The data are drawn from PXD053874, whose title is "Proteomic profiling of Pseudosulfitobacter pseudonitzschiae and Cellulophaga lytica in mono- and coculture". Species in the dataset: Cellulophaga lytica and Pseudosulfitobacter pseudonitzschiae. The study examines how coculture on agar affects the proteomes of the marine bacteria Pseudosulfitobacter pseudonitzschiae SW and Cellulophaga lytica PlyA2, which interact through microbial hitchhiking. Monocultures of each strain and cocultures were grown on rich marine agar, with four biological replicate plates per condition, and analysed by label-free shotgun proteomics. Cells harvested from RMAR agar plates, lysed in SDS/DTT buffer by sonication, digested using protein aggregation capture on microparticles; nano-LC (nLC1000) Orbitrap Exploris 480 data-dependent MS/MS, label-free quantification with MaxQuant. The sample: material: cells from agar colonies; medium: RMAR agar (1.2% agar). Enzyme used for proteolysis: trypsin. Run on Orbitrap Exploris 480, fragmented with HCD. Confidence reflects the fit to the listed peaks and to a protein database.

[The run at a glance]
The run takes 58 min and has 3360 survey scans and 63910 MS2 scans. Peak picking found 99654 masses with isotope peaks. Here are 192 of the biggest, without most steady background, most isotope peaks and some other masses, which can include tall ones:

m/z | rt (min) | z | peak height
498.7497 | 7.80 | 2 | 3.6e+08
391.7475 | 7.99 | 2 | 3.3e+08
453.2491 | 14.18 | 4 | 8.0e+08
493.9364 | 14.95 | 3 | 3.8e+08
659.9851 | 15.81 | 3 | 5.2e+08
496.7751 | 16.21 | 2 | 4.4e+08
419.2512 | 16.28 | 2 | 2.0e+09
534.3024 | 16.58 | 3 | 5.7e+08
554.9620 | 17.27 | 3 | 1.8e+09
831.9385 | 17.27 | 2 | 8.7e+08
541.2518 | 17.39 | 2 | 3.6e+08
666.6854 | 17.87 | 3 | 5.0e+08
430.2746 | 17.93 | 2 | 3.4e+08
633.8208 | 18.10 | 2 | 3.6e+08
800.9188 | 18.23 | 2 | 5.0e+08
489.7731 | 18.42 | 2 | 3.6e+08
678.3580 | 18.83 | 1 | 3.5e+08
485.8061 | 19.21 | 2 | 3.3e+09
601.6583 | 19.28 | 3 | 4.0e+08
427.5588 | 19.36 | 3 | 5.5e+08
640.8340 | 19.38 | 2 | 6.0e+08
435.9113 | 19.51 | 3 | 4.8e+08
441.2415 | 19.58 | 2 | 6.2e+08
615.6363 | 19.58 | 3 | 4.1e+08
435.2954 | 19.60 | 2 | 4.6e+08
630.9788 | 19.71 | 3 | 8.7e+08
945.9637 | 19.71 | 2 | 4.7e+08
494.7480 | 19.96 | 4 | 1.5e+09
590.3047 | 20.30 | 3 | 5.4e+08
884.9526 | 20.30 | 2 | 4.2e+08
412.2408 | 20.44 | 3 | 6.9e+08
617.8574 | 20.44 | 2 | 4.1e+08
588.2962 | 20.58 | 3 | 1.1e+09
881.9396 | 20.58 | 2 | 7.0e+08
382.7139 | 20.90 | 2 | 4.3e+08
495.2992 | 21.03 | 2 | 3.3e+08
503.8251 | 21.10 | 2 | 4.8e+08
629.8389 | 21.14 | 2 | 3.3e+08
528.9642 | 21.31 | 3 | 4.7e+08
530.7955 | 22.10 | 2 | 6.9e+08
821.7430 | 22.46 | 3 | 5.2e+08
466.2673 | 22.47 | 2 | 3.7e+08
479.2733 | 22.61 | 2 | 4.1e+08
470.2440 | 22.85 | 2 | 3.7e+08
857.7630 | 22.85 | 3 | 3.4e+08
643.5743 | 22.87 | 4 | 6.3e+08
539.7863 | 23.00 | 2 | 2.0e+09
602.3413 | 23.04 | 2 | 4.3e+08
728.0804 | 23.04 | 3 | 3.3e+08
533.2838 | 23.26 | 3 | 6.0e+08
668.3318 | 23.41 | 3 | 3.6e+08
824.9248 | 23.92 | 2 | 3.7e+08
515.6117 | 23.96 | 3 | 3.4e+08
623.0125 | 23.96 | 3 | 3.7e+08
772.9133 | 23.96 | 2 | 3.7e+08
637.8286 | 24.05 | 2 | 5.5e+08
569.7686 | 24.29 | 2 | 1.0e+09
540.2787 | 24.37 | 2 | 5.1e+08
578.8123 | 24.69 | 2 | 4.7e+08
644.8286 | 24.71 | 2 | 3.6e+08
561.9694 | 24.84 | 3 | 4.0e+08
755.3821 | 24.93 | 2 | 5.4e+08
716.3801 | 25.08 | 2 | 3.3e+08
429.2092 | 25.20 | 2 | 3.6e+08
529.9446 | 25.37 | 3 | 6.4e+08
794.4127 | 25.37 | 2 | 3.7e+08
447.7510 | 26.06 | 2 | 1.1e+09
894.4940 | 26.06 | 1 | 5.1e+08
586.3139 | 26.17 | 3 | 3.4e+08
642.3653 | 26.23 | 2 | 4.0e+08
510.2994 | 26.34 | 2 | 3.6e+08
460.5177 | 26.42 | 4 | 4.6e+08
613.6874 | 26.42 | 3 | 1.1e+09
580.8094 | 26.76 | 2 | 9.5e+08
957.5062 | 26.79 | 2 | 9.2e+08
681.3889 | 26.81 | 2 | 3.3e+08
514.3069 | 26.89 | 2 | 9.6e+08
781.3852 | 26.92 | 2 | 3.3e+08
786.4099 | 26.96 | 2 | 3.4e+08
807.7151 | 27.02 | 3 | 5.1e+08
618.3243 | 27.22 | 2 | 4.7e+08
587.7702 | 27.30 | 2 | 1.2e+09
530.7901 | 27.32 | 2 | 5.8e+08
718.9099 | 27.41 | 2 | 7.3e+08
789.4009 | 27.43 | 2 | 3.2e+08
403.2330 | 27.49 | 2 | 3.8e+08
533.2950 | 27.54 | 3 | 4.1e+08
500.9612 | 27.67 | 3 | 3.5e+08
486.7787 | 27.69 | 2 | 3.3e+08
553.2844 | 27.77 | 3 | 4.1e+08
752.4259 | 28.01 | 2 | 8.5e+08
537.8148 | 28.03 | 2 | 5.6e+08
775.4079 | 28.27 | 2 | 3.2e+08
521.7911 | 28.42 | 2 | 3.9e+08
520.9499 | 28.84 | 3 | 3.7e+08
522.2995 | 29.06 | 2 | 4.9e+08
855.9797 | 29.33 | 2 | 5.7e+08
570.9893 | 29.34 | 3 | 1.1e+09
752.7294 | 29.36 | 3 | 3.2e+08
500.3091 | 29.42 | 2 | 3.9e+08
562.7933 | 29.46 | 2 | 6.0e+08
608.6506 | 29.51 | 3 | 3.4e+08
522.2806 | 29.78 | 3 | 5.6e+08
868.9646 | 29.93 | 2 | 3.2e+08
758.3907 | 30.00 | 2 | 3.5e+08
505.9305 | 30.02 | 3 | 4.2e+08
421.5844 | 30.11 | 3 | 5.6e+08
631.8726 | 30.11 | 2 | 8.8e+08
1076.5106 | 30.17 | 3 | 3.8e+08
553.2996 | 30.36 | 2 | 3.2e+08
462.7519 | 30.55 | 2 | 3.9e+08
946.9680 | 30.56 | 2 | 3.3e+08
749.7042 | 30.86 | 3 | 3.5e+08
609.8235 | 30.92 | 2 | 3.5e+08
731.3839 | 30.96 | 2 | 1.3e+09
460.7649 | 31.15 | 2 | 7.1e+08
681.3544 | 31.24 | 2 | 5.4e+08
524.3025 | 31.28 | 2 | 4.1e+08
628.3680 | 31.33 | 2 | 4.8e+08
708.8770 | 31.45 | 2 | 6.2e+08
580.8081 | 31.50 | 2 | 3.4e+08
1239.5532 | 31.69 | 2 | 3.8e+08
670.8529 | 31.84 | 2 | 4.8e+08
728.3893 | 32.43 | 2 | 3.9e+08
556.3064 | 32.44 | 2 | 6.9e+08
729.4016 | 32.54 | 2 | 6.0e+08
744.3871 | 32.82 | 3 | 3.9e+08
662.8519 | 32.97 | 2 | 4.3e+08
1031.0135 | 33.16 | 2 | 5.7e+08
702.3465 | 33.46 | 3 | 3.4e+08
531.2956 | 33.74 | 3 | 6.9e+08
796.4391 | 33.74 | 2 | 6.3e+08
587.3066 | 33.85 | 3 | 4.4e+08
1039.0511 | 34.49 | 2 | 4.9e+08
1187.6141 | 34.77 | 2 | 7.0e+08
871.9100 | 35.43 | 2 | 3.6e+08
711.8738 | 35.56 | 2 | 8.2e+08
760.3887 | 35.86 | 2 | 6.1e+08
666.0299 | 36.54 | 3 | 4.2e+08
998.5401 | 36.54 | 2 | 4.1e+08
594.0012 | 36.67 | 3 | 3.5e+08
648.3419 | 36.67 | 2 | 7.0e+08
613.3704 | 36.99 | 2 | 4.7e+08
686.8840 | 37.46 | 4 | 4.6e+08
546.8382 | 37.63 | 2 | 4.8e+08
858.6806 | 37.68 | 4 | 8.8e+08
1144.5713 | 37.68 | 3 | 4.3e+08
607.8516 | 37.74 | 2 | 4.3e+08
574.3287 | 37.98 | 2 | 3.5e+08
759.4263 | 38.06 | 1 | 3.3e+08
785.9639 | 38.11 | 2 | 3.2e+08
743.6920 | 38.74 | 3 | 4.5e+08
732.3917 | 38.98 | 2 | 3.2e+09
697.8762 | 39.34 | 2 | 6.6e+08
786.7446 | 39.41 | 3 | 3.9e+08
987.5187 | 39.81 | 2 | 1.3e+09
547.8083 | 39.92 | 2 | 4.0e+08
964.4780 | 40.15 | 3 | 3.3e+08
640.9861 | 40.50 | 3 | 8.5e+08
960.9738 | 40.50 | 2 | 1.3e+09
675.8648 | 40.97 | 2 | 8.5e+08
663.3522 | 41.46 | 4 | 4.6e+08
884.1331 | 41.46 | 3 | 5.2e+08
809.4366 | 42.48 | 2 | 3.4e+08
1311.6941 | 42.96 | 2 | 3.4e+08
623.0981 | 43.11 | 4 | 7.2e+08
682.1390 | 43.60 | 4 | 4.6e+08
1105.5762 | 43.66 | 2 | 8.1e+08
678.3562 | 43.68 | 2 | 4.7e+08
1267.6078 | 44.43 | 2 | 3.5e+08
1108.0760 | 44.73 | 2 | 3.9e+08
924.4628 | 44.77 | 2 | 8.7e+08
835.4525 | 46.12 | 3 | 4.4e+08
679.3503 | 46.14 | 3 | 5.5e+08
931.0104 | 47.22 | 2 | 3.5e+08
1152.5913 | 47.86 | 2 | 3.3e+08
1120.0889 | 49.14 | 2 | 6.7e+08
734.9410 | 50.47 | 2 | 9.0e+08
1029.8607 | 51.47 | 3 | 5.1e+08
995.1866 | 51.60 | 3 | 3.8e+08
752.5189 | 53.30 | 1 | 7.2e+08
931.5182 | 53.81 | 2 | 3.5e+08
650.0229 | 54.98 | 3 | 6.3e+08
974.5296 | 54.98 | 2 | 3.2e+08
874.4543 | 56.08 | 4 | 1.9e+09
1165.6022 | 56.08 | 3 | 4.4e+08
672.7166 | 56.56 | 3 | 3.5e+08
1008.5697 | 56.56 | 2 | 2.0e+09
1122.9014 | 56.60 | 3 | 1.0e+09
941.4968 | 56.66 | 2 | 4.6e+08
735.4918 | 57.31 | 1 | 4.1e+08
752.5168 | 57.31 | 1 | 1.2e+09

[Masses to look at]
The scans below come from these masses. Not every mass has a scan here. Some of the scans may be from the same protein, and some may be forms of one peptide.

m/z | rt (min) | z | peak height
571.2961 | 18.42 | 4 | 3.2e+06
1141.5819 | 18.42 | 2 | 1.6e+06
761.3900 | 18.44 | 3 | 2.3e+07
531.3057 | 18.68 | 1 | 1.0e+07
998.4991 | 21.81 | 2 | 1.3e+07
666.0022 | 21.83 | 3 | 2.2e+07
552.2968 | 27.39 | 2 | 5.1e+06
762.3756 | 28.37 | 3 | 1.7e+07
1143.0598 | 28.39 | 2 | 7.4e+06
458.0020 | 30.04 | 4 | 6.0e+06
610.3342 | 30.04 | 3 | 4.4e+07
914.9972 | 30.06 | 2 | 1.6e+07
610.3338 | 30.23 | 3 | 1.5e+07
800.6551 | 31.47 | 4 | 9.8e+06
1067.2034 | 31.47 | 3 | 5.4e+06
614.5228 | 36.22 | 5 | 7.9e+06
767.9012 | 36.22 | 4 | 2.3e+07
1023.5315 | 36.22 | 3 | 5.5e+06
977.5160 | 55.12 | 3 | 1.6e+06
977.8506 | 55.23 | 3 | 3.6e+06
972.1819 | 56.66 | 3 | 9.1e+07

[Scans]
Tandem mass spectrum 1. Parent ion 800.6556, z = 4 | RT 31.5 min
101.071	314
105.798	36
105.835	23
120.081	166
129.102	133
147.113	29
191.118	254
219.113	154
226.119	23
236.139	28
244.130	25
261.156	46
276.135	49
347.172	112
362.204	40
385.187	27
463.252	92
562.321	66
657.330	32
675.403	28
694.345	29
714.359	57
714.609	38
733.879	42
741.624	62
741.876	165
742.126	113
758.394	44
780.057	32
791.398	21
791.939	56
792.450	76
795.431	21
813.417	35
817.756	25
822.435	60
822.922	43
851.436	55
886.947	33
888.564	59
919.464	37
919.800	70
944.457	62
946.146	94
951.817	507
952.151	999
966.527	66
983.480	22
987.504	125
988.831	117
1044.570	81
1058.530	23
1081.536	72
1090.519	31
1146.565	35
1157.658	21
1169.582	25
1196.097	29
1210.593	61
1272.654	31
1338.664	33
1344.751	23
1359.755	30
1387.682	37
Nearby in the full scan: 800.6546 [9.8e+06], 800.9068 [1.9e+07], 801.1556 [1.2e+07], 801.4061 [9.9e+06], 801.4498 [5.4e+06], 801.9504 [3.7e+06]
Identified fragments: 101.07 -> imm Q, 120.08 -> imm F, 129.10 -> y1-18, 147.11 -> y1, 191.12 -> a2, 219.11 -> b2, 244.13 -> y2-17, 261.16 -> y2, 347.17 -> b3, 362.20 -> y3, 463.25 -> y4, 562.32 -> y5, 675.40 -> y6, 733.88 -> y13^2, 780.06 -> y21^3, 791.40 -> y14^2, 817.76 -> y22^3, 851.44 -> y23^3, 919.46 -> b9, 951.82 -> y26^3, 952.15 -> y26^3+i, 966.53 -> y9, 1169.58 -> y21^2, 1210.59 -> y11, 1338.66 -> y12
Hits:
  AFQPGFTLGERAETIDKQEDGSFIVTTNK (99%)
Protein: Ferredoxin--NADP reductase (Celly_0879, F0RD24)

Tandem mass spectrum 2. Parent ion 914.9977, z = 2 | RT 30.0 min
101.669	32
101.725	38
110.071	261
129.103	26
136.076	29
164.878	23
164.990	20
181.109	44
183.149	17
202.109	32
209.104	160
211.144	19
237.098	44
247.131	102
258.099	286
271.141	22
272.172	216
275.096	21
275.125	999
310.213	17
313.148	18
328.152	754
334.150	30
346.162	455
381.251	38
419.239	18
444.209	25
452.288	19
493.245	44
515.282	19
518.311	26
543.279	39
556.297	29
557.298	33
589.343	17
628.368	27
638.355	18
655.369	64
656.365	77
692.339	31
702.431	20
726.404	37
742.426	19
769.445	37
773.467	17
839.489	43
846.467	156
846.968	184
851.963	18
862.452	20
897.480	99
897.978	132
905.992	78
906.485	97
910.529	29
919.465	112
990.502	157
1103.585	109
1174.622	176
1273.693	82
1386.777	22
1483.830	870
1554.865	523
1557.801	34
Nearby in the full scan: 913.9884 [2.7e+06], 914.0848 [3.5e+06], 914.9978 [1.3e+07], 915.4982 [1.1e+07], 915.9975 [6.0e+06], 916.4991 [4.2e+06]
Identified fragments: 110.07 -> imm H, 181.11 -> HA-28 internal, 183.15 -> PI-28 internal, 209.10 -> HA internal, 211.14 -> PI internal, 247.13 -> a2, 272.17 -> y2, 275.13 -> b2, 310.21 -> PIV internal, 328.15 -> b3-18, 346.16 -> b3, 381.25 -> APIV internal, 419.24 -> HAPI internal, 556.30 -> b5, 655.37 -> b6, 692.34 -> y6, 726.40 -> b7, 742.43 -> y15^2, 839.49 -> b8, 846.47 -> y17^2, 846.97 -> y17^2+i, 905.99 -> prec-18^2, 906.49 -> prec-17^2, 910.53 -> b9, 919.47 -> y9, 990.50 -> y10, 1103.59 -> y11, 1174.62 -> y12, 1273.69 -> y13, 1386.78 -> y14, 1483.83 -> y15, 1554.87 -> y16
Hits:
  HHAPIVAIAGGLGSFEPR (99%)
Protein: Ferredoxin--NADP reductase (Celly_0879, F0RD24)

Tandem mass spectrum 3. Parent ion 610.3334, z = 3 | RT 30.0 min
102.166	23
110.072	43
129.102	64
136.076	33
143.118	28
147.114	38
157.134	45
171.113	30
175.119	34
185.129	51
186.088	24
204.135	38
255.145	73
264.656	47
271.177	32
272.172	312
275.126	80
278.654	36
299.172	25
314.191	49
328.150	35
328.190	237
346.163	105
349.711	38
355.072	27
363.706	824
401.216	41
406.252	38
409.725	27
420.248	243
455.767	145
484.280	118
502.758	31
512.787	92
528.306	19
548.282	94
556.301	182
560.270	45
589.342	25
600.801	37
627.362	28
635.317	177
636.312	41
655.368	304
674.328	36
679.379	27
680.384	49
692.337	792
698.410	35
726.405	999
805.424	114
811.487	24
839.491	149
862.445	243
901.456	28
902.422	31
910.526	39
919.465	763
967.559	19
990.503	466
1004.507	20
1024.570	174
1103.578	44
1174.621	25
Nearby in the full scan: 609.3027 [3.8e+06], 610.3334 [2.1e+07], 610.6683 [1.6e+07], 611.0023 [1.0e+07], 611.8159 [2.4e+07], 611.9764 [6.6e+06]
Same neutral mass as scan 2, in a different charge state and at about the same time. The peaks in common include scan 2's b8, b9, y2, y6, y9, y10, y11 and y12.
Identified fragments: 110.07 -> imm H, 143.12 -> VA-28 internal, 157.13 -> AI-28 internal, 171.11 -> VA internal, 175.12 -> y1, 185.13 -> AI internal, 186.09 -> AGG internal, 255.15 -> y2-17, 272.17 -> y2, 275.13 -> b2, 278.65 -> b5^2, 299.17 -> IAGG internal, 328.15 -> b3-18, 328.19 -> b6^2, 346.16 -> b3, 363.71 -> b7^2, 401.22 -> y3, 420.25 -> b8^2, 455.77 -> b9^2, 484.28 -> b10^2, 512.79 -> b11^2, 528.31 -> a5, 548.28 -> y4, 556.30 -> b5, 635.32 -> y5, 655.37 -> b6, 674.33 -> y6-18, 692.34 -> y6, 698.41 -> a7, 726.41 -> b7, 805.42 -> y7, 839.49 -> b8, 862.45 -> y8, 901.46 -> y9-18, 910.53 -> b9, 919.47 -> y9, 990.50 -> y10, 1024.57 -> b11, 1103.58 -> y11, 1174.62 -> y12
Hits:
  HHAPIVAIAGGLGSFEPR (99%)
Protein: Ferredoxin--NADP reductase (Celly_0879, F0RD24)

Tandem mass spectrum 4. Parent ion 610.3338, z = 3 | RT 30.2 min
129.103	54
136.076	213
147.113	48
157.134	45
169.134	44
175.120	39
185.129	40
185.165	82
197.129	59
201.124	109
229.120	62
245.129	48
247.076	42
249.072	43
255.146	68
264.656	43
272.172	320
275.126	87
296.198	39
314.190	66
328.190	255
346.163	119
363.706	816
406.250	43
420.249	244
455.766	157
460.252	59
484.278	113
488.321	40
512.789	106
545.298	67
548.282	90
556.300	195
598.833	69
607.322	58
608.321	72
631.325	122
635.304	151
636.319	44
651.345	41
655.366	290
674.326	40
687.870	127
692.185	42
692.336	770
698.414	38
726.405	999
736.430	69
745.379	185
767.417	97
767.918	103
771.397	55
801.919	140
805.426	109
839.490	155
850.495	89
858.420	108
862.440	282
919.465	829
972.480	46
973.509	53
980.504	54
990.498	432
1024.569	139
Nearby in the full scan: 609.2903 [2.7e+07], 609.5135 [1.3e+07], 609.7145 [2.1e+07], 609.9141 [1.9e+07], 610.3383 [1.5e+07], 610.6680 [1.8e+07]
Same precursor as scan 3 and at about the same time. The peaks in common include scan 3's y1, y2, y4, y6, y7, y8, y9 and y10.
Identified fragments: 157.13 -> AI-28 internal, 175.12 -> y1, 185.13 -> AI internal, 255.15 -> y2-17, 272.17 -> y2, 275.13 -> b2, 328.19 -> b6^2, 346.16 -> b3, 363.71 -> b7^2, 420.25 -> b8^2, 455.77 -> b9^2, 484.28 -> b10^2, 512.79 -> b11^2, 548.28 -> y4, 556.30 -> b5, 655.37 -> b6, 674.33 -> y6-18, 692.34 -> y6, 698.41 -> a7, 726.41 -> b7, 805.43 -> y7, 839.49 -> b8, 862.44 -> y8, 919.47 -> y9, 990.50 -> y10, 1024.57 -> b11
Hits:
  HHAPIVAIAGGLGSFEPR (99%)
Protein: Ferredoxin--NADP reductase (Celly_0879, F0RD24)

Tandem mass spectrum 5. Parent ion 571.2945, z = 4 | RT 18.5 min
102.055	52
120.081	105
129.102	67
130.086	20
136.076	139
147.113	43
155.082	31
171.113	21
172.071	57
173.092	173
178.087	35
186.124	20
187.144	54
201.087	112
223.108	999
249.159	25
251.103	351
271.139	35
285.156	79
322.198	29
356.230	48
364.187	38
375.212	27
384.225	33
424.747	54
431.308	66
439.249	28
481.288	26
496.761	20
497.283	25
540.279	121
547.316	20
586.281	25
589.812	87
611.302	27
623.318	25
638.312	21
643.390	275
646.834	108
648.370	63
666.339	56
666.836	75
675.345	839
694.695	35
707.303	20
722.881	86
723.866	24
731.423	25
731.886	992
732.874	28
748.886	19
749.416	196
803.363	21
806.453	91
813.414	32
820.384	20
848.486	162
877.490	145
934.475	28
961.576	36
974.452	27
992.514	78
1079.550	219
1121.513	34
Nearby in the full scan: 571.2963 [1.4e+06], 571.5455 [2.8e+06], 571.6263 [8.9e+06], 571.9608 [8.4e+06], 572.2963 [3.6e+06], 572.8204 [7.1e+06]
Identified fragments: 102.06 -> imm E, 120.08 -> imm F, 129.10 -> y1-18, 130.09 -> y1-17, 147.11 -> y1, 173.09 -> a2, 201.09 -> b2, 375.21 -> y7^2, 424.75 -> y8^2, 481.29 -> y9^2, 547.32 -> y5, 623.32 -> y17^3, 648.37 -> y6, 694.70 -> y19^3, 748.89 -> y14^2, 749.42 -> y7, 848.49 -> y8, 934.48 -> y17^2, 961.58 -> y9
Hits:
  AETIDKQEDGSFIVTTNKGTK (90%)
Protein: Ferredoxin--NADP reductase (Celly_0879, F0RD24)

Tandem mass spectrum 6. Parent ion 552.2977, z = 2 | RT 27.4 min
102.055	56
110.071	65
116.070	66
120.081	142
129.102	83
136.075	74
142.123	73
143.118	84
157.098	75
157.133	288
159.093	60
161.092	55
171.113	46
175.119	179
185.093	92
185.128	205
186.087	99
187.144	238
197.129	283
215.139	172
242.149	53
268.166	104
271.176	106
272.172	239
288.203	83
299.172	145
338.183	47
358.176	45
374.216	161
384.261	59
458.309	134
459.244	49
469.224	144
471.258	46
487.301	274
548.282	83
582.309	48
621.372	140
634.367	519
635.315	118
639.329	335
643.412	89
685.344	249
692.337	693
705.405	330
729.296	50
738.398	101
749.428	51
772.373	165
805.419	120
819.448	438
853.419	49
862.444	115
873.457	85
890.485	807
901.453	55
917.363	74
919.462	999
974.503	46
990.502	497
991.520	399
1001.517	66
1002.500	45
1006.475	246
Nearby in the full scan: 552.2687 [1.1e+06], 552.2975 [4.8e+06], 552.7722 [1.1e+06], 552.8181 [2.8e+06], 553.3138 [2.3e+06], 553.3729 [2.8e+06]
Against scan 3, this peptide measures about 725.40 Da lighter. Recurring here: that scan's y2, y4, y5, y6, y7, y8, y9 and y10. Moved by the same mass: scan 3's b9 to 185.13 (b2 here), b11 to 299.17 (b4 here).
Identified fragments: 102.06 -> imm E, 120.08 -> imm F, 157.13 -> a2, 175.12 -> y1, 185.13 -> b2, 186.09 -> AGG internal, 242.15 -> b3, 271.18 -> a4, 272.17 -> y2, 299.17 -> b4, 548.28 -> y4, 635.32 -> y5, 692.34 -> y6, 805.42 -> y7, 862.44 -> y8, 901.45 -> y9-18, 919.46 -> y9, 990.50 -> y10
Hits:
  IAGGLGSFEPR (99%)
Protein: Ferredoxin--NADP reductase (Celly_0879, F0RD24)

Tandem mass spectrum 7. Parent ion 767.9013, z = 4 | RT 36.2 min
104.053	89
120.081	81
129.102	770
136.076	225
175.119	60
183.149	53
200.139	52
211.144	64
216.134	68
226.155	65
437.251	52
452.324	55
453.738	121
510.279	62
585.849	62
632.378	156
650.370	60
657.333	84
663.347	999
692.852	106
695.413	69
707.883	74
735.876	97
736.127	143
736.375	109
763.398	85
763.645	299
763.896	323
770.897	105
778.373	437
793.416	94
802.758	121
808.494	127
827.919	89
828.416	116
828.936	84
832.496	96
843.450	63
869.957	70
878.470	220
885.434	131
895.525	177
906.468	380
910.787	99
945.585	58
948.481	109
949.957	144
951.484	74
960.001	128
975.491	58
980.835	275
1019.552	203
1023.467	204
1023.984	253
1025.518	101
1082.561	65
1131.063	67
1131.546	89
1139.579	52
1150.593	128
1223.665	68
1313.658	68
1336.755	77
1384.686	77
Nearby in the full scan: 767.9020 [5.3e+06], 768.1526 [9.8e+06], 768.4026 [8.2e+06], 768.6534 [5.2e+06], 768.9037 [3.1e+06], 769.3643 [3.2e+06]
Identified fragments: 104.05 -> imm M, 120.08 -> imm F, 136.08 -> imm Y, 175.12 -> y1, 183.15 -> PL-28 internal, 211.14 -> PL internal, 216.13 -> SK internal, 226.16 -> b2, 437.25 -> y3, 452.32 -> b4, 453.74 -> y7^2, 510.28 -> y8^2, 585.85 -> b10^2, 650.37 -> b11^2, 657.33 -> y10^2, 663.35 -> y5, 692.85 -> y11^2, 695.41 -> b6, 707.88 -> b12^2, 735.88 -> y25^4, 736.13 -> y25^4+i, 736.38 -> y25^4+2i, 763.40 -> prec-18^4, 763.65 -> prec-17^4, 763.90 -> prec-17^4+i, 770.90 -> y13^2, 778.37 -> y6, 793.42 -> b14^2, 802.76 -> b21^3, 808.49 -> b7, 827.92 -> y14^2, 828.42 -> y14^2+i, 869.96 -> b16-17^2, 878.47 -> b16^2, 885.43 -> y15^2, 895.53 -> b8, 906.47 -> y7, 910.79 -> y23^3, 948.48 -> y24^3, 949.96 -> y16^2, 951.48 -> b17-17^2, 960.00 -> b17^2, 980.84 -> y25^3, 1019.55 -> y8, 1025.52 -> b18^2, 1150.59 -> y9, 1313.66 -> y10, 1384.69 -> y11
Hits:
  KPLLENLSKFEDNGVAYMIKDPEVYR (99%)
Protein: Ferredoxin--NADP reductase (Celly_0879, F0RD24)
Probably mixed in: AKLDYISIPIQFK [z=2] - 200.14 -> b2, 632.38 -> y5, 832.50 -> y7, 945.59 -> y8, 1223.67 -> y10, 1336.76 -> y11

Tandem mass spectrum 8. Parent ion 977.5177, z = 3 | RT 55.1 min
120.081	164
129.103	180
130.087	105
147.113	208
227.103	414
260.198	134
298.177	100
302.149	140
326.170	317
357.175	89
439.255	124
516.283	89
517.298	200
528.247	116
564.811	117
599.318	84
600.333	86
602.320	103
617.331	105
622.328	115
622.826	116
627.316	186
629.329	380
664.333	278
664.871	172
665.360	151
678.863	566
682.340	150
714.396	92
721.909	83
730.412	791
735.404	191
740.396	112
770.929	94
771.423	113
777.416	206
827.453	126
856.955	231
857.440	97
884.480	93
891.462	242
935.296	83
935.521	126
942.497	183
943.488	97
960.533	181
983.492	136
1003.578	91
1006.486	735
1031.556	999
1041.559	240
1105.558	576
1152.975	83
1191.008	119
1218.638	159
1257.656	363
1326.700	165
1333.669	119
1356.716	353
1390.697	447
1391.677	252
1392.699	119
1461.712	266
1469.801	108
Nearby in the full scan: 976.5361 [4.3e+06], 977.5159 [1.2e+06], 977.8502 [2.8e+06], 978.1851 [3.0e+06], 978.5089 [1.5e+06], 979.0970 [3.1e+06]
Identified fragments: 120.08 -> imm F, 129.10 -> y1-18, 130.09 -> y1-17, 147.11 -> y1, 227.10 -> PE internal, 260.20 -> y2, 302.15 -> PGF internal, 326.17 -> DIP internal, 357.18 -> LAGD internal, 439.26 -> PEVL internal, 516.28 -> b9^2, 517.30 -> y4, 528.25 -> PGFPE internal, 564.81 -> b10^2, 599.32 -> b5-18, 600.33 -> y5-64, 602.32 -> PIYDI internal, 617.33 -> b5, 627.32 -> PGFPEV internal, 629.33 -> b11^2, 664.33 -> y5, 678.86 -> b12^2, 730.41 -> b6, 735.40 -> b13^2, 770.93 -> b14^2, 777.42 -> y6, 827.45 -> b7, 856.96 -> b16^2, 884.48 -> b8, 891.46 -> y7, 1006.49 -> y8, 1031.56 -> b9, 1041.56 -> y9-64, 1105.56 -> y9, 1218.64 -> y10, 1257.66 -> b11, 1333.67 -> y11, 1356.72 -> b12, 1390.70 -> y12, 1392.70 -> b25^2, 1461.71 -> y13, 1469.80 -> b13
Hits:
  KPIYDIPGFPEVLAGDLVDNLM[+15.9949]EQIK (99%)
Protein: Ferredoxin--NADP reductase (Celly_0879, F0RD24)

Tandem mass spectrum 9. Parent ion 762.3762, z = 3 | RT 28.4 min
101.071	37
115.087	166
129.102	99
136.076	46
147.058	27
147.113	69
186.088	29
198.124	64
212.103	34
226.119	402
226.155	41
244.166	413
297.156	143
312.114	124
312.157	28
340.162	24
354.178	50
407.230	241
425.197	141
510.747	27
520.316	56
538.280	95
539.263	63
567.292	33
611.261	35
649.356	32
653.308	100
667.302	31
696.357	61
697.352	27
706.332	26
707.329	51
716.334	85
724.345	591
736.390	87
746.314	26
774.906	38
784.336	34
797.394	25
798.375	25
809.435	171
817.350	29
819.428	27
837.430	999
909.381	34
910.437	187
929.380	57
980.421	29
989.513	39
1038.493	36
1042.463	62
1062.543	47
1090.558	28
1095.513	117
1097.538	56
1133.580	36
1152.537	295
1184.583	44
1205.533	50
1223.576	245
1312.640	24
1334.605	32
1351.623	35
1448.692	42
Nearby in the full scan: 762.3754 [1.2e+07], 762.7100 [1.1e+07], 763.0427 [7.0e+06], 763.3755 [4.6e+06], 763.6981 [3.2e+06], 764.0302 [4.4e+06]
Identified fragments: 101.07 -> imm Q, 129.10 -> y1-18, 136.08 -> imm Y, 147.06 -> a1, 147.11 -> y1, 186.09 -> GQ internal, 198.12 -> PQ-28 internal, 226.12 -> PQ internal, 226.16 -> y2-18, 244.17 -> y2, 297.16 -> PQA internal, 312.11 -> b2, 354.18 -> PQAG internal, 407.23 -> y3, 425.20 -> b3, 510.75 -> y8-18^2, 520.32 -> y4, 538.28 -> b4, 567.29 -> b10^2, 649.36 -> y5, 653.31 -> b5, 706.33 -> b6-18, 716.33 -> y13-17^2, 724.35 -> b6, 736.39 -> y6, 809.44 -> a7, 837.43 -> b7, 910.44 -> y7, 1038.49 -> y8, 1062.54 -> b9, 1095.51 -> y9, 1133.58 -> b10, 1152.54 -> y10, 1223.58 -> y11, 1334.61 -> y12-17, 1351.62 -> y12, 1448.69 -> y13
Hits:
  C[+71.0371]HLIDALPQAGGQC[+71.0371]SEIYPK (90%)
Protein: Ferredoxin--NADP reductase (Celly_0879, F0RD24)

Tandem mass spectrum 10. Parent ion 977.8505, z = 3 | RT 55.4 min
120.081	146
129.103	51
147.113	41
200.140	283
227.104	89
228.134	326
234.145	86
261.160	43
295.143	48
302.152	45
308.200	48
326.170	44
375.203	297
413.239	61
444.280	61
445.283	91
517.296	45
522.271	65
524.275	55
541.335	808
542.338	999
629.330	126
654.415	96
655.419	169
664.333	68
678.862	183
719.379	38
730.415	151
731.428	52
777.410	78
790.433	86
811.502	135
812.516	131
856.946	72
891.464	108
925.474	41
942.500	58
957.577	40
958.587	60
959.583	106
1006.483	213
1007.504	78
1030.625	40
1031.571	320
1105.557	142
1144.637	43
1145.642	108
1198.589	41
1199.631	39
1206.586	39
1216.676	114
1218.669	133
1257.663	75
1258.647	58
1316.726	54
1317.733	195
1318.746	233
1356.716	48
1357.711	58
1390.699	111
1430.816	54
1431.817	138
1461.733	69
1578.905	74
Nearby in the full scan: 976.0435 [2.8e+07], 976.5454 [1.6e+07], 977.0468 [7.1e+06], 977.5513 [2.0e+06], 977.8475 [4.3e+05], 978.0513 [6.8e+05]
Identified fragments: 120.08 -> imm F, 129.10 -> y1-18, 147.11 -> y1, 302.15 -> PGF internal, 326.17 -> DIP internal, 413.24 -> EVLA internal, 517.30 -> y4, 629.33 -> b11^2, 664.33 -> y5, 678.86 -> b12^2, 730.42 -> b6, 777.41 -> y6, 790.43 -> b15-18^2, 856.95 -> b16^2, 891.46 -> y7, 1006.48 -> y8, 1031.57 -> b9, 1105.56 -> y9, 1206.59 -> y22-17^2, 1257.66 -> b11, 1356.72 -> b12, 1357.71 -> b12+i, 1390.70 -> y12, 1461.73 -> y13
Hits:
  KPIYDIPGFPEVLAGDLVDNLM[+15.9949]EQIK as its M+1 isotope (99%)
Protein: Ferredoxin--NADP reductase (Celly_0879, F0RD24)

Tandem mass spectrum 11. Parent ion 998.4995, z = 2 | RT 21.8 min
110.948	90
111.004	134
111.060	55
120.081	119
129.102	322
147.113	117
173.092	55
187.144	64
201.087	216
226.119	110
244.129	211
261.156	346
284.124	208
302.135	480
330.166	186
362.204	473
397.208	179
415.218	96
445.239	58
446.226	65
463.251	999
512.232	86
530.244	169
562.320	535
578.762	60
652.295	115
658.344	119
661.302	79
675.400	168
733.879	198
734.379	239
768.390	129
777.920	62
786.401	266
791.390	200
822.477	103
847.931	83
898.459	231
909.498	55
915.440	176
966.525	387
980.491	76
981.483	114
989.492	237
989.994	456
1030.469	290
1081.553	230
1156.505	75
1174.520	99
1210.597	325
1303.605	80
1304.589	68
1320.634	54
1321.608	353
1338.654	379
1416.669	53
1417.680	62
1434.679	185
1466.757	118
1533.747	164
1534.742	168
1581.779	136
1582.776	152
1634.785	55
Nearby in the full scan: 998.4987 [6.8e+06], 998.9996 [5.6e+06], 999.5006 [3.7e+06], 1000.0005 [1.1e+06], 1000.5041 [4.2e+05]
Against scan 5, the neutral mass is about 286.16 Da lighter. Recurring here: that scan's b2 and y1. Shifted by that mass: that scan's y5 to 261.16 (y2 here), y6 to 362.20 (y3 here), y7 to 463.25 (y4 here), y8 to 562.32 (y5 here), y9 to 675.40 (y6 here).
Identified fragments: 120.08 -> imm F, 129.10 -> y1-18, 147.11 -> y1, 173.09 -> a2, 201.09 -> b2, 244.13 -> y2-17, 261.16 -> y2, 284.12 -> b3-18, 302.14 -> b3, 330.17 -> TID internal, 362.20 -> y3, 397.21 -> b4-18, 415.22 -> b4, 445.24 -> y4-18, 446.23 -> y4-17, 463.25 -> y4, 512.23 -> b5-18, 530.24 -> b5, 562.32 -> y5, 578.76 -> b11-18^2, 652.30 -> b12-18^2, 658.34 -> b6, 661.30 -> b12^2, 675.40 -> y6, 733.88 -> y13^2, 734.38 -> y13^2+i, 768.39 -> b7-18, 786.40 -> b7, 791.39 -> y14^2, 822.48 -> y7, 847.93 -> y15^2, 898.46 -> y16^2, 909.50 -> y8, 915.44 -> b8, 966.53 -> y9, 989.49 -> prec-18^2, 989.99 -> prec-17^2, 1030.47 -> b9, 1081.55 -> y10, 1156.51 -> b11-18, 1174.52 -> b11, 1210.60 -> y11, 1320.63 -> y12-18, 1338.65 -> y12, 1416.67 -> b13-18, 1417.68 -> b13-18+i, 1434.68 -> b13, 1466.76 -> y13, 1533.75 -> b14, 1534.74 -> b14+i, 1581.78 -> y14, 1582.78 -> y14+i, 1634.79 -> b15
Hits:
  AETIDKQEDGSFIVTTNK (99%)
Protein: Ferredoxin--NADP reductase (Celly_0879, F0RD24)

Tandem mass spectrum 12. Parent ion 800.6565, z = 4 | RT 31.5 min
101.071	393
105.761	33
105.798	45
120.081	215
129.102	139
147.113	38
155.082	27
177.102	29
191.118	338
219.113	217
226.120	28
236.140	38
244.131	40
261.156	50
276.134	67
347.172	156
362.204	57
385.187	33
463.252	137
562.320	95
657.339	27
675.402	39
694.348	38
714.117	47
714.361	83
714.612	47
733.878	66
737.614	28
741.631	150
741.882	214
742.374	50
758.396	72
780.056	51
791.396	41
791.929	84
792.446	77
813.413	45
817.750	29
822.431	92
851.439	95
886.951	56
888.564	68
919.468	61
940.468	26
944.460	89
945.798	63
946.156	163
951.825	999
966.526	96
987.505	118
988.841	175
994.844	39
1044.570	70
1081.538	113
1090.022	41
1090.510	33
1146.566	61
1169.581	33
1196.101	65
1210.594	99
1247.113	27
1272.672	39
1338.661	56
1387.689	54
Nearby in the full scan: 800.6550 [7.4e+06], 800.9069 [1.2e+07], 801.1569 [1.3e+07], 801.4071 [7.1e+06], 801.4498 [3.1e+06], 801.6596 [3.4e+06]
Same precursor as scan 1 and at about the same time. The peaks in common include scan 1's y11, y12, y13^2, y14^2, y21^2, y21^3, y22^3 and y23^3.
Identified fragments: 101.07 -> imm Q, 120.08 -> imm F, 129.10 -> y1-18, 147.11 -> y1, 155.08 -> PG internal, 191.12 -> a2, 219.11 -> b2, 226.12 -> QP internal, 244.13 -> y2-17, 261.16 -> y2, 276.13 -> FQ internal, 347.17 -> b3, 362.20 -> y3, 463.25 -> y4, 562.32 -> y5, 675.40 -> y6, 714.12 -> y26^4, 733.88 -> y13^2, 780.06 -> y21^3, 791.40 -> y14^2, 817.75 -> y22^3, 851.44 -> y23^3, 919.47 -> b9, 966.53 -> y9, 1169.58 -> y21^2, 1210.59 -> y11, 1338.66 -> y12
Hits:
  AFQPGFTLGERAETIDKQEDGSFIVTTNK (99%)
Protein: Ferredoxin--NADP reductase (Celly_0879, F0RD24)

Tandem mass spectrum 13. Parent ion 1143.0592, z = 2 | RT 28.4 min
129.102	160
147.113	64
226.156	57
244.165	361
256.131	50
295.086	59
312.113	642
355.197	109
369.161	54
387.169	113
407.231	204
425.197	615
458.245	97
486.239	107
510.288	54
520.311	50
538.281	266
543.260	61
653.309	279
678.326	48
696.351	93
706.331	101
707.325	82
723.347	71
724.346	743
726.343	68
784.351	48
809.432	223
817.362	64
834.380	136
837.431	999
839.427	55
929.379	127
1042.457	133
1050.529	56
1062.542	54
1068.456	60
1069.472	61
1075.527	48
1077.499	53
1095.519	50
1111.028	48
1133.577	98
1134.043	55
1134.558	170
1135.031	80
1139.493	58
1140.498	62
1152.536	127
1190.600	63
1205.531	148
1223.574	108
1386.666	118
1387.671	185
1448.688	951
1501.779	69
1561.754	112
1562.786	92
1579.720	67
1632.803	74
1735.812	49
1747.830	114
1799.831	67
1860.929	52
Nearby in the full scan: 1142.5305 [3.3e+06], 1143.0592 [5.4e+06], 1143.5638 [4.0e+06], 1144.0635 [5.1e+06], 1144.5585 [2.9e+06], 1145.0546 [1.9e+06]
Same neutral mass as scan 9, at another charge and at about the same time. Shared peaks include scan 9's y1, y2, y3, y4, y9, y10, y11 and y13.
Identified fragments: 129.10 -> y1-18, 147.11 -> y1, 226.16 -> y2-18, 244.17 -> y2, 312.11 -> b2, 407.23 -> y3, 425.20 -> b3, 510.29 -> a4, 520.31 -> y4, 538.28 -> b4, 653.31 -> b5, 696.35 -> a6, 706.33 -> b6-18, 724.35 -> b6, 809.43 -> a7, 837.43 -> b7, 1062.54 -> b9, 1077.50 -> y9-18, 1095.52 -> y9, 1133.58 -> b10, 1134.04 -> prec-18^2, 1152.54 -> y10, 1190.60 -> b11, 1223.57 -> y11, 1448.69 -> y13, 1632.80 -> y15, 1747.83 -> y16, 1860.93 -> y17
Hits:
  C[+71.0371]HLIDALPQAGGQC[+71.0371]SEIYPK (90%)
Protein: Ferredoxin--NADP reductase (Celly_0879, F0RD24)

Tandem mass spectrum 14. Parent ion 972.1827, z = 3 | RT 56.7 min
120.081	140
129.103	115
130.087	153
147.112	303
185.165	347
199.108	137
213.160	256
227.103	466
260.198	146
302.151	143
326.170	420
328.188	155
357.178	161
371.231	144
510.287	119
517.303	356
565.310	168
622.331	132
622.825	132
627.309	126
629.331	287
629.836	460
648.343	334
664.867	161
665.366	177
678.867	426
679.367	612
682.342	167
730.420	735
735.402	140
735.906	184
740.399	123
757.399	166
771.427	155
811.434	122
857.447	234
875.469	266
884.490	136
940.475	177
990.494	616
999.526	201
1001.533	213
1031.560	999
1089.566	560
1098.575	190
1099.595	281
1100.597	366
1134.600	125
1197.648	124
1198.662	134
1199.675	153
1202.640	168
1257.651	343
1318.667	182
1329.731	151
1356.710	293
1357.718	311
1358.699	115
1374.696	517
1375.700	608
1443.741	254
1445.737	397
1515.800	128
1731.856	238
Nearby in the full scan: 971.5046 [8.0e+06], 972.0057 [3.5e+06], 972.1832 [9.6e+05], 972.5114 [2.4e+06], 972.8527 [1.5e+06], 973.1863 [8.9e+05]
Relative to scan 8, the neutral mass is about 16.01 Da lighter. Recurring here: scan 8's b9, b11, b11^2, b12^2, b13^2, y1, y2 and y4. Shifted by that mass: that scan's y5 to 648.34, y7 to 875.47, y8 to 990.49, y9 to 1089.57, y10 to 1202.64.
Identified fragments: 120.08 -> imm F, 129.10 -> y1-18, 130.09 -> y1-17, 147.11 -> y1, 185.17 -> VL-28 internal, 199.11 -> PE-28 internal, 213.16 -> VL internal, 227.10 -> PE internal, 260.20 -> y2, 302.15 -> PGF internal, 326.17 -> DIP internal, 328.19 -> DLV internal, 357.18 -> LAGD internal, 371.23 -> y3-17, 517.30 -> y4, 629.33 -> b11^2, 648.34 -> y5, 678.87 -> b12^2, 679.37 -> b12^2+i, 730.42 -> b6, 735.40 -> b13^2, 735.91 -> b13^2+i, 875.47 -> y7, 884.49 -> b8, 990.49 -> y8, 1031.56 -> b9, 1089.57 -> y9, 1202.64 -> y10, 1257.65 -> b11, 1374.70 -> y12, 1375.70 -> b25-18^2, 1445.74 -> y13
Hits:
  KPIYDIPGFPEVLAGDLVDNLMEQIK (99%)
Protein: Ferredoxin--NADP reductase (Celly_0879, F0RD24)

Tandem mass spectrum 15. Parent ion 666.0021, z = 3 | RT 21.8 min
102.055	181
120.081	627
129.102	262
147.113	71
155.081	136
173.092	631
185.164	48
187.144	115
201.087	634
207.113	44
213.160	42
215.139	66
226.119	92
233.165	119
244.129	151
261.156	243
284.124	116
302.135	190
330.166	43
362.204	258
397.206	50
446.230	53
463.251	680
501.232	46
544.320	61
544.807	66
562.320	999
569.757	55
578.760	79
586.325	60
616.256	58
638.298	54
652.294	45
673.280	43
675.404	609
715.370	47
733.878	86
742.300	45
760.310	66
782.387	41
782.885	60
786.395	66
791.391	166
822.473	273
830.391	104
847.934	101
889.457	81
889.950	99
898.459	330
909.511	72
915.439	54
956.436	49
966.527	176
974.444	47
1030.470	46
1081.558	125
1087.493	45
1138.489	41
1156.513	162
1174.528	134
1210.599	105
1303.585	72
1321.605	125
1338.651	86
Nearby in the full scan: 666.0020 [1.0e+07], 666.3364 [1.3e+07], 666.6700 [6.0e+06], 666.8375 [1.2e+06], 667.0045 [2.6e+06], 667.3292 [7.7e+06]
Same neutral mass as scan 11, in a different charge state and at about the same time. The peaks in common include that scan's y9, y10, y11, y12, y13^2, y14^2, y15^2 and y16^2.
Identified fragments: 102.06 -> imm E, 120.08 -> imm F, 129.10 -> y1-18, 147.11 -> y1, 173.09 -> a2, 185.16 -> IV-28 internal, 187.14 -> TI-28 internal, 201.09 -> b2, 213.16 -> IV internal, 215.14 -> TI internal, 244.13 -> y2-17, 261.16 -> y2, 284.12 -> b3-18, 302.14 -> b3, 330.17 -> TID internal, 362.20 -> y3, 397.21 -> b4-18, 446.23 -> y4-17, 463.25 -> y4, 501.23 -> DKQE internal, 562.32 -> y5, 578.76 -> b11-18^2, 652.29 -> b12-18^2, 675.40 -> y6, 733.88 -> y13^2, 782.39 -> y14-18^2, 782.89 -> y14-17^2, 786.40 -> b7, 791.39 -> y14^2, 822.47 -> y7, 847.93 -> y15^2, 889.46 -> y16-18^2, 889.95 -> y16-17^2, 898.46 -> y16^2, 909.51 -> y8, 915.44 -> b8, 966.53 -> y9, 1030.47 -> b9, 1081.56 -> y10, 1087.49 -> b10, 1156.51 -> b11-18, 1174.53 -> b11, 1210.60 -> y11, 1303.59 -> b12-18, 1321.61 -> b12, 1338.65 -> y12
Hits:
  AETIDKQEDGSFIVTTNK (99%)
Protein: Ferredoxin--NADP reductase (Celly_0879, F0RD24)

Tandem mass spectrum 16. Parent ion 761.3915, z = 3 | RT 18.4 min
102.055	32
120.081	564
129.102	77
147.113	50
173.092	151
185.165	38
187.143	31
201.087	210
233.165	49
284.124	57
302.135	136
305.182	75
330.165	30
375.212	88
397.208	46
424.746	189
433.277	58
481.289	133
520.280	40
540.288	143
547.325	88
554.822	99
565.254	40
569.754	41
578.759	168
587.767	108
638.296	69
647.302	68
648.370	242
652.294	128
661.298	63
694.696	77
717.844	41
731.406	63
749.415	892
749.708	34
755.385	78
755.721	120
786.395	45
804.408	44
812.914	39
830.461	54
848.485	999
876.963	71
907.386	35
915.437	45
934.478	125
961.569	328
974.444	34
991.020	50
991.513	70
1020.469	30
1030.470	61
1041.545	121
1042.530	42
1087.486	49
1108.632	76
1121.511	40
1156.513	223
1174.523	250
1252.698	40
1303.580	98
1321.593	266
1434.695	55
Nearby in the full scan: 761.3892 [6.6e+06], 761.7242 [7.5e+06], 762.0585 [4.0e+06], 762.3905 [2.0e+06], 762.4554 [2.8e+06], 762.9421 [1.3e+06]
Same neutral mass as scan 5, at another charge and at about the same time. Shared peaks include scan 5's y7, y7^2, y8, y8^2, y9, y9^2, y17^2 and y19^3.
Identified fragments: 102.06 -> imm E, 120.08 -> imm F, 129.10 -> y1-18, 147.11 -> y1, 173.09 -> a2, 201.09 -> b2, 284.12 -> b3-18, 302.14 -> b3, 305.18 -> y3, 330.17 -> TID internal, 375.21 -> y7^2, 397.21 -> b4-18, 424.75 -> y8^2, 433.28 -> y4, 481.29 -> y9^2, 547.33 -> y5, 554.82 -> y10^2, 578.76 -> b11-18^2, 587.77 -> b11^2, 648.37 -> y6, 652.29 -> b12-18^2, 661.30 -> b12^2, 694.70 -> y19^3, 717.84 -> b13^2, 731.41 -> y7-18, 749.42 -> y7, 755.39 -> prec-18^3, 755.72 -> prec-17^3, 786.40 -> b7, 804.41 -> y15-17^2, 812.91 -> y15^2, 848.49 -> y8, 876.96 -> y16^2, 915.44 -> b8, 934.48 -> y17^2, 961.57 -> y9, 991.02 -> y18^2, 991.51 -> y18^2+i, 1030.47 -> b9, 1041.55 -> y19^2, 1087.49 -> b10, 1108.63 -> y10, 1156.51 -> b11-18, 1174.52 -> b11, 1252.70 -> y12, 1303.58 -> b12-18, 1321.59 -> b12
Hits:
  AETIDKQEDGSFIVTTNKGTK (99%)
Protein: Ferredoxin--NADP reductase (Celly_0879, F0RD24)

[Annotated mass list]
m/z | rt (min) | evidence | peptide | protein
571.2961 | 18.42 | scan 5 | AETIDKQEDGSFIVTTNKGTK | Ferredoxin--NADP reductase (F0RD24)
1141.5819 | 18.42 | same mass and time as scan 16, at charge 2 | AETIDKQEDGSFIVTTNKGTK | Ferredoxin--NADP reductase (F0RD24)
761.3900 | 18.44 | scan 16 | AETIDKQEDGSFIVTTNKGTK | Ferredoxin--NADP reductase (F0RD24)
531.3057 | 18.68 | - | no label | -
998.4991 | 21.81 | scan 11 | AETIDKQEDGSFIVTTNK | Ferredoxin--NADP reductase (F0RD24)
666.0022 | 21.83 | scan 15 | AETIDKQEDGSFIVTTNK | Ferredoxin--NADP reductase (F0RD24)
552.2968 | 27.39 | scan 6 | IAGGLGSFEPR | Ferredoxin--NADP reductase (F0RD24)
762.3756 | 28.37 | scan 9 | C[+71.0371]HLIDALPQAGGQC[+71.0371]SEIYPK | Ferredoxin--NADP reductase (F0RD24)
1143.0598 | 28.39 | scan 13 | C[+71.0371]HLIDALPQAGGQC[+71.0371]SEIYPK | Ferredoxin--NADP reductase (F0RD24)
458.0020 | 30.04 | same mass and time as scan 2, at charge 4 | HHAPIVAIAGGLGSFEPR | Ferredoxin--NADP reductase (F0RD24)
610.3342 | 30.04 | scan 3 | HHAPIVAIAGGLGSFEPR | Ferredoxin--NADP reductase (F0RD24)
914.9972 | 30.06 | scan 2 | HHAPIVAIAGGLGSFEPR | Ferredoxin--NADP reductase (F0RD24)
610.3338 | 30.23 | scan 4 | HHAPIVAIAGGLGSFEPR | Ferredoxin--NADP reductase (F0RD24)
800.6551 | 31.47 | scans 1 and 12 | AFQPGFTLGERAETIDKQEDGSFIVTTNK | Ferredoxin--NADP reductase (F0RD24)
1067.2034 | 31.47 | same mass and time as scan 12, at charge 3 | AFQPGFTLGERAETIDKQEDGSFIVTTNK | Ferredoxin--NADP reductase (F0RD24)
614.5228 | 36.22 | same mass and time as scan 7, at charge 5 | KPLLENLSKFEDNGVAYMIKDPEVYR | Ferredoxin--NADP reductase (F0RD24)
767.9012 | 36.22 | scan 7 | KPLLENLSKFEDNGVAYMIKDPEVYR | Ferredoxin--NADP reductase (F0RD24)
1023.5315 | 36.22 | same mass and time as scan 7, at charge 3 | KPLLENLSKFEDNGVAYMIKDPEVYR | Ferredoxin--NADP reductase (F0RD24)
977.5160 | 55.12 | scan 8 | KPIYDIPGFPEVLAGDLVDNLM[+15.9949]EQIK | Ferredoxin--NADP reductase (F0RD24)
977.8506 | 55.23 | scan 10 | KPIYDIPGFPEVLAGDLVDNLM[+15.9949]EQIK as its M+1 isotope | Ferredoxin--NADP reductase (F0RD24)
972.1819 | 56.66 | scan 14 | KPIYDIPGFPEVLAGDLVDNLMEQIK | Ferredoxin--NADP reductase (F0RD24)

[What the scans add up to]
- Scans 1, 2, 3, 4, 5, 6, 7, 8, 9, 10, 11, 12, 13, 14, 15 and 16: 8 peptides of Ferredoxin--NADP reductase (Celly_0879, F0RD24). These scans cover residues 29-150 of its 352 residues.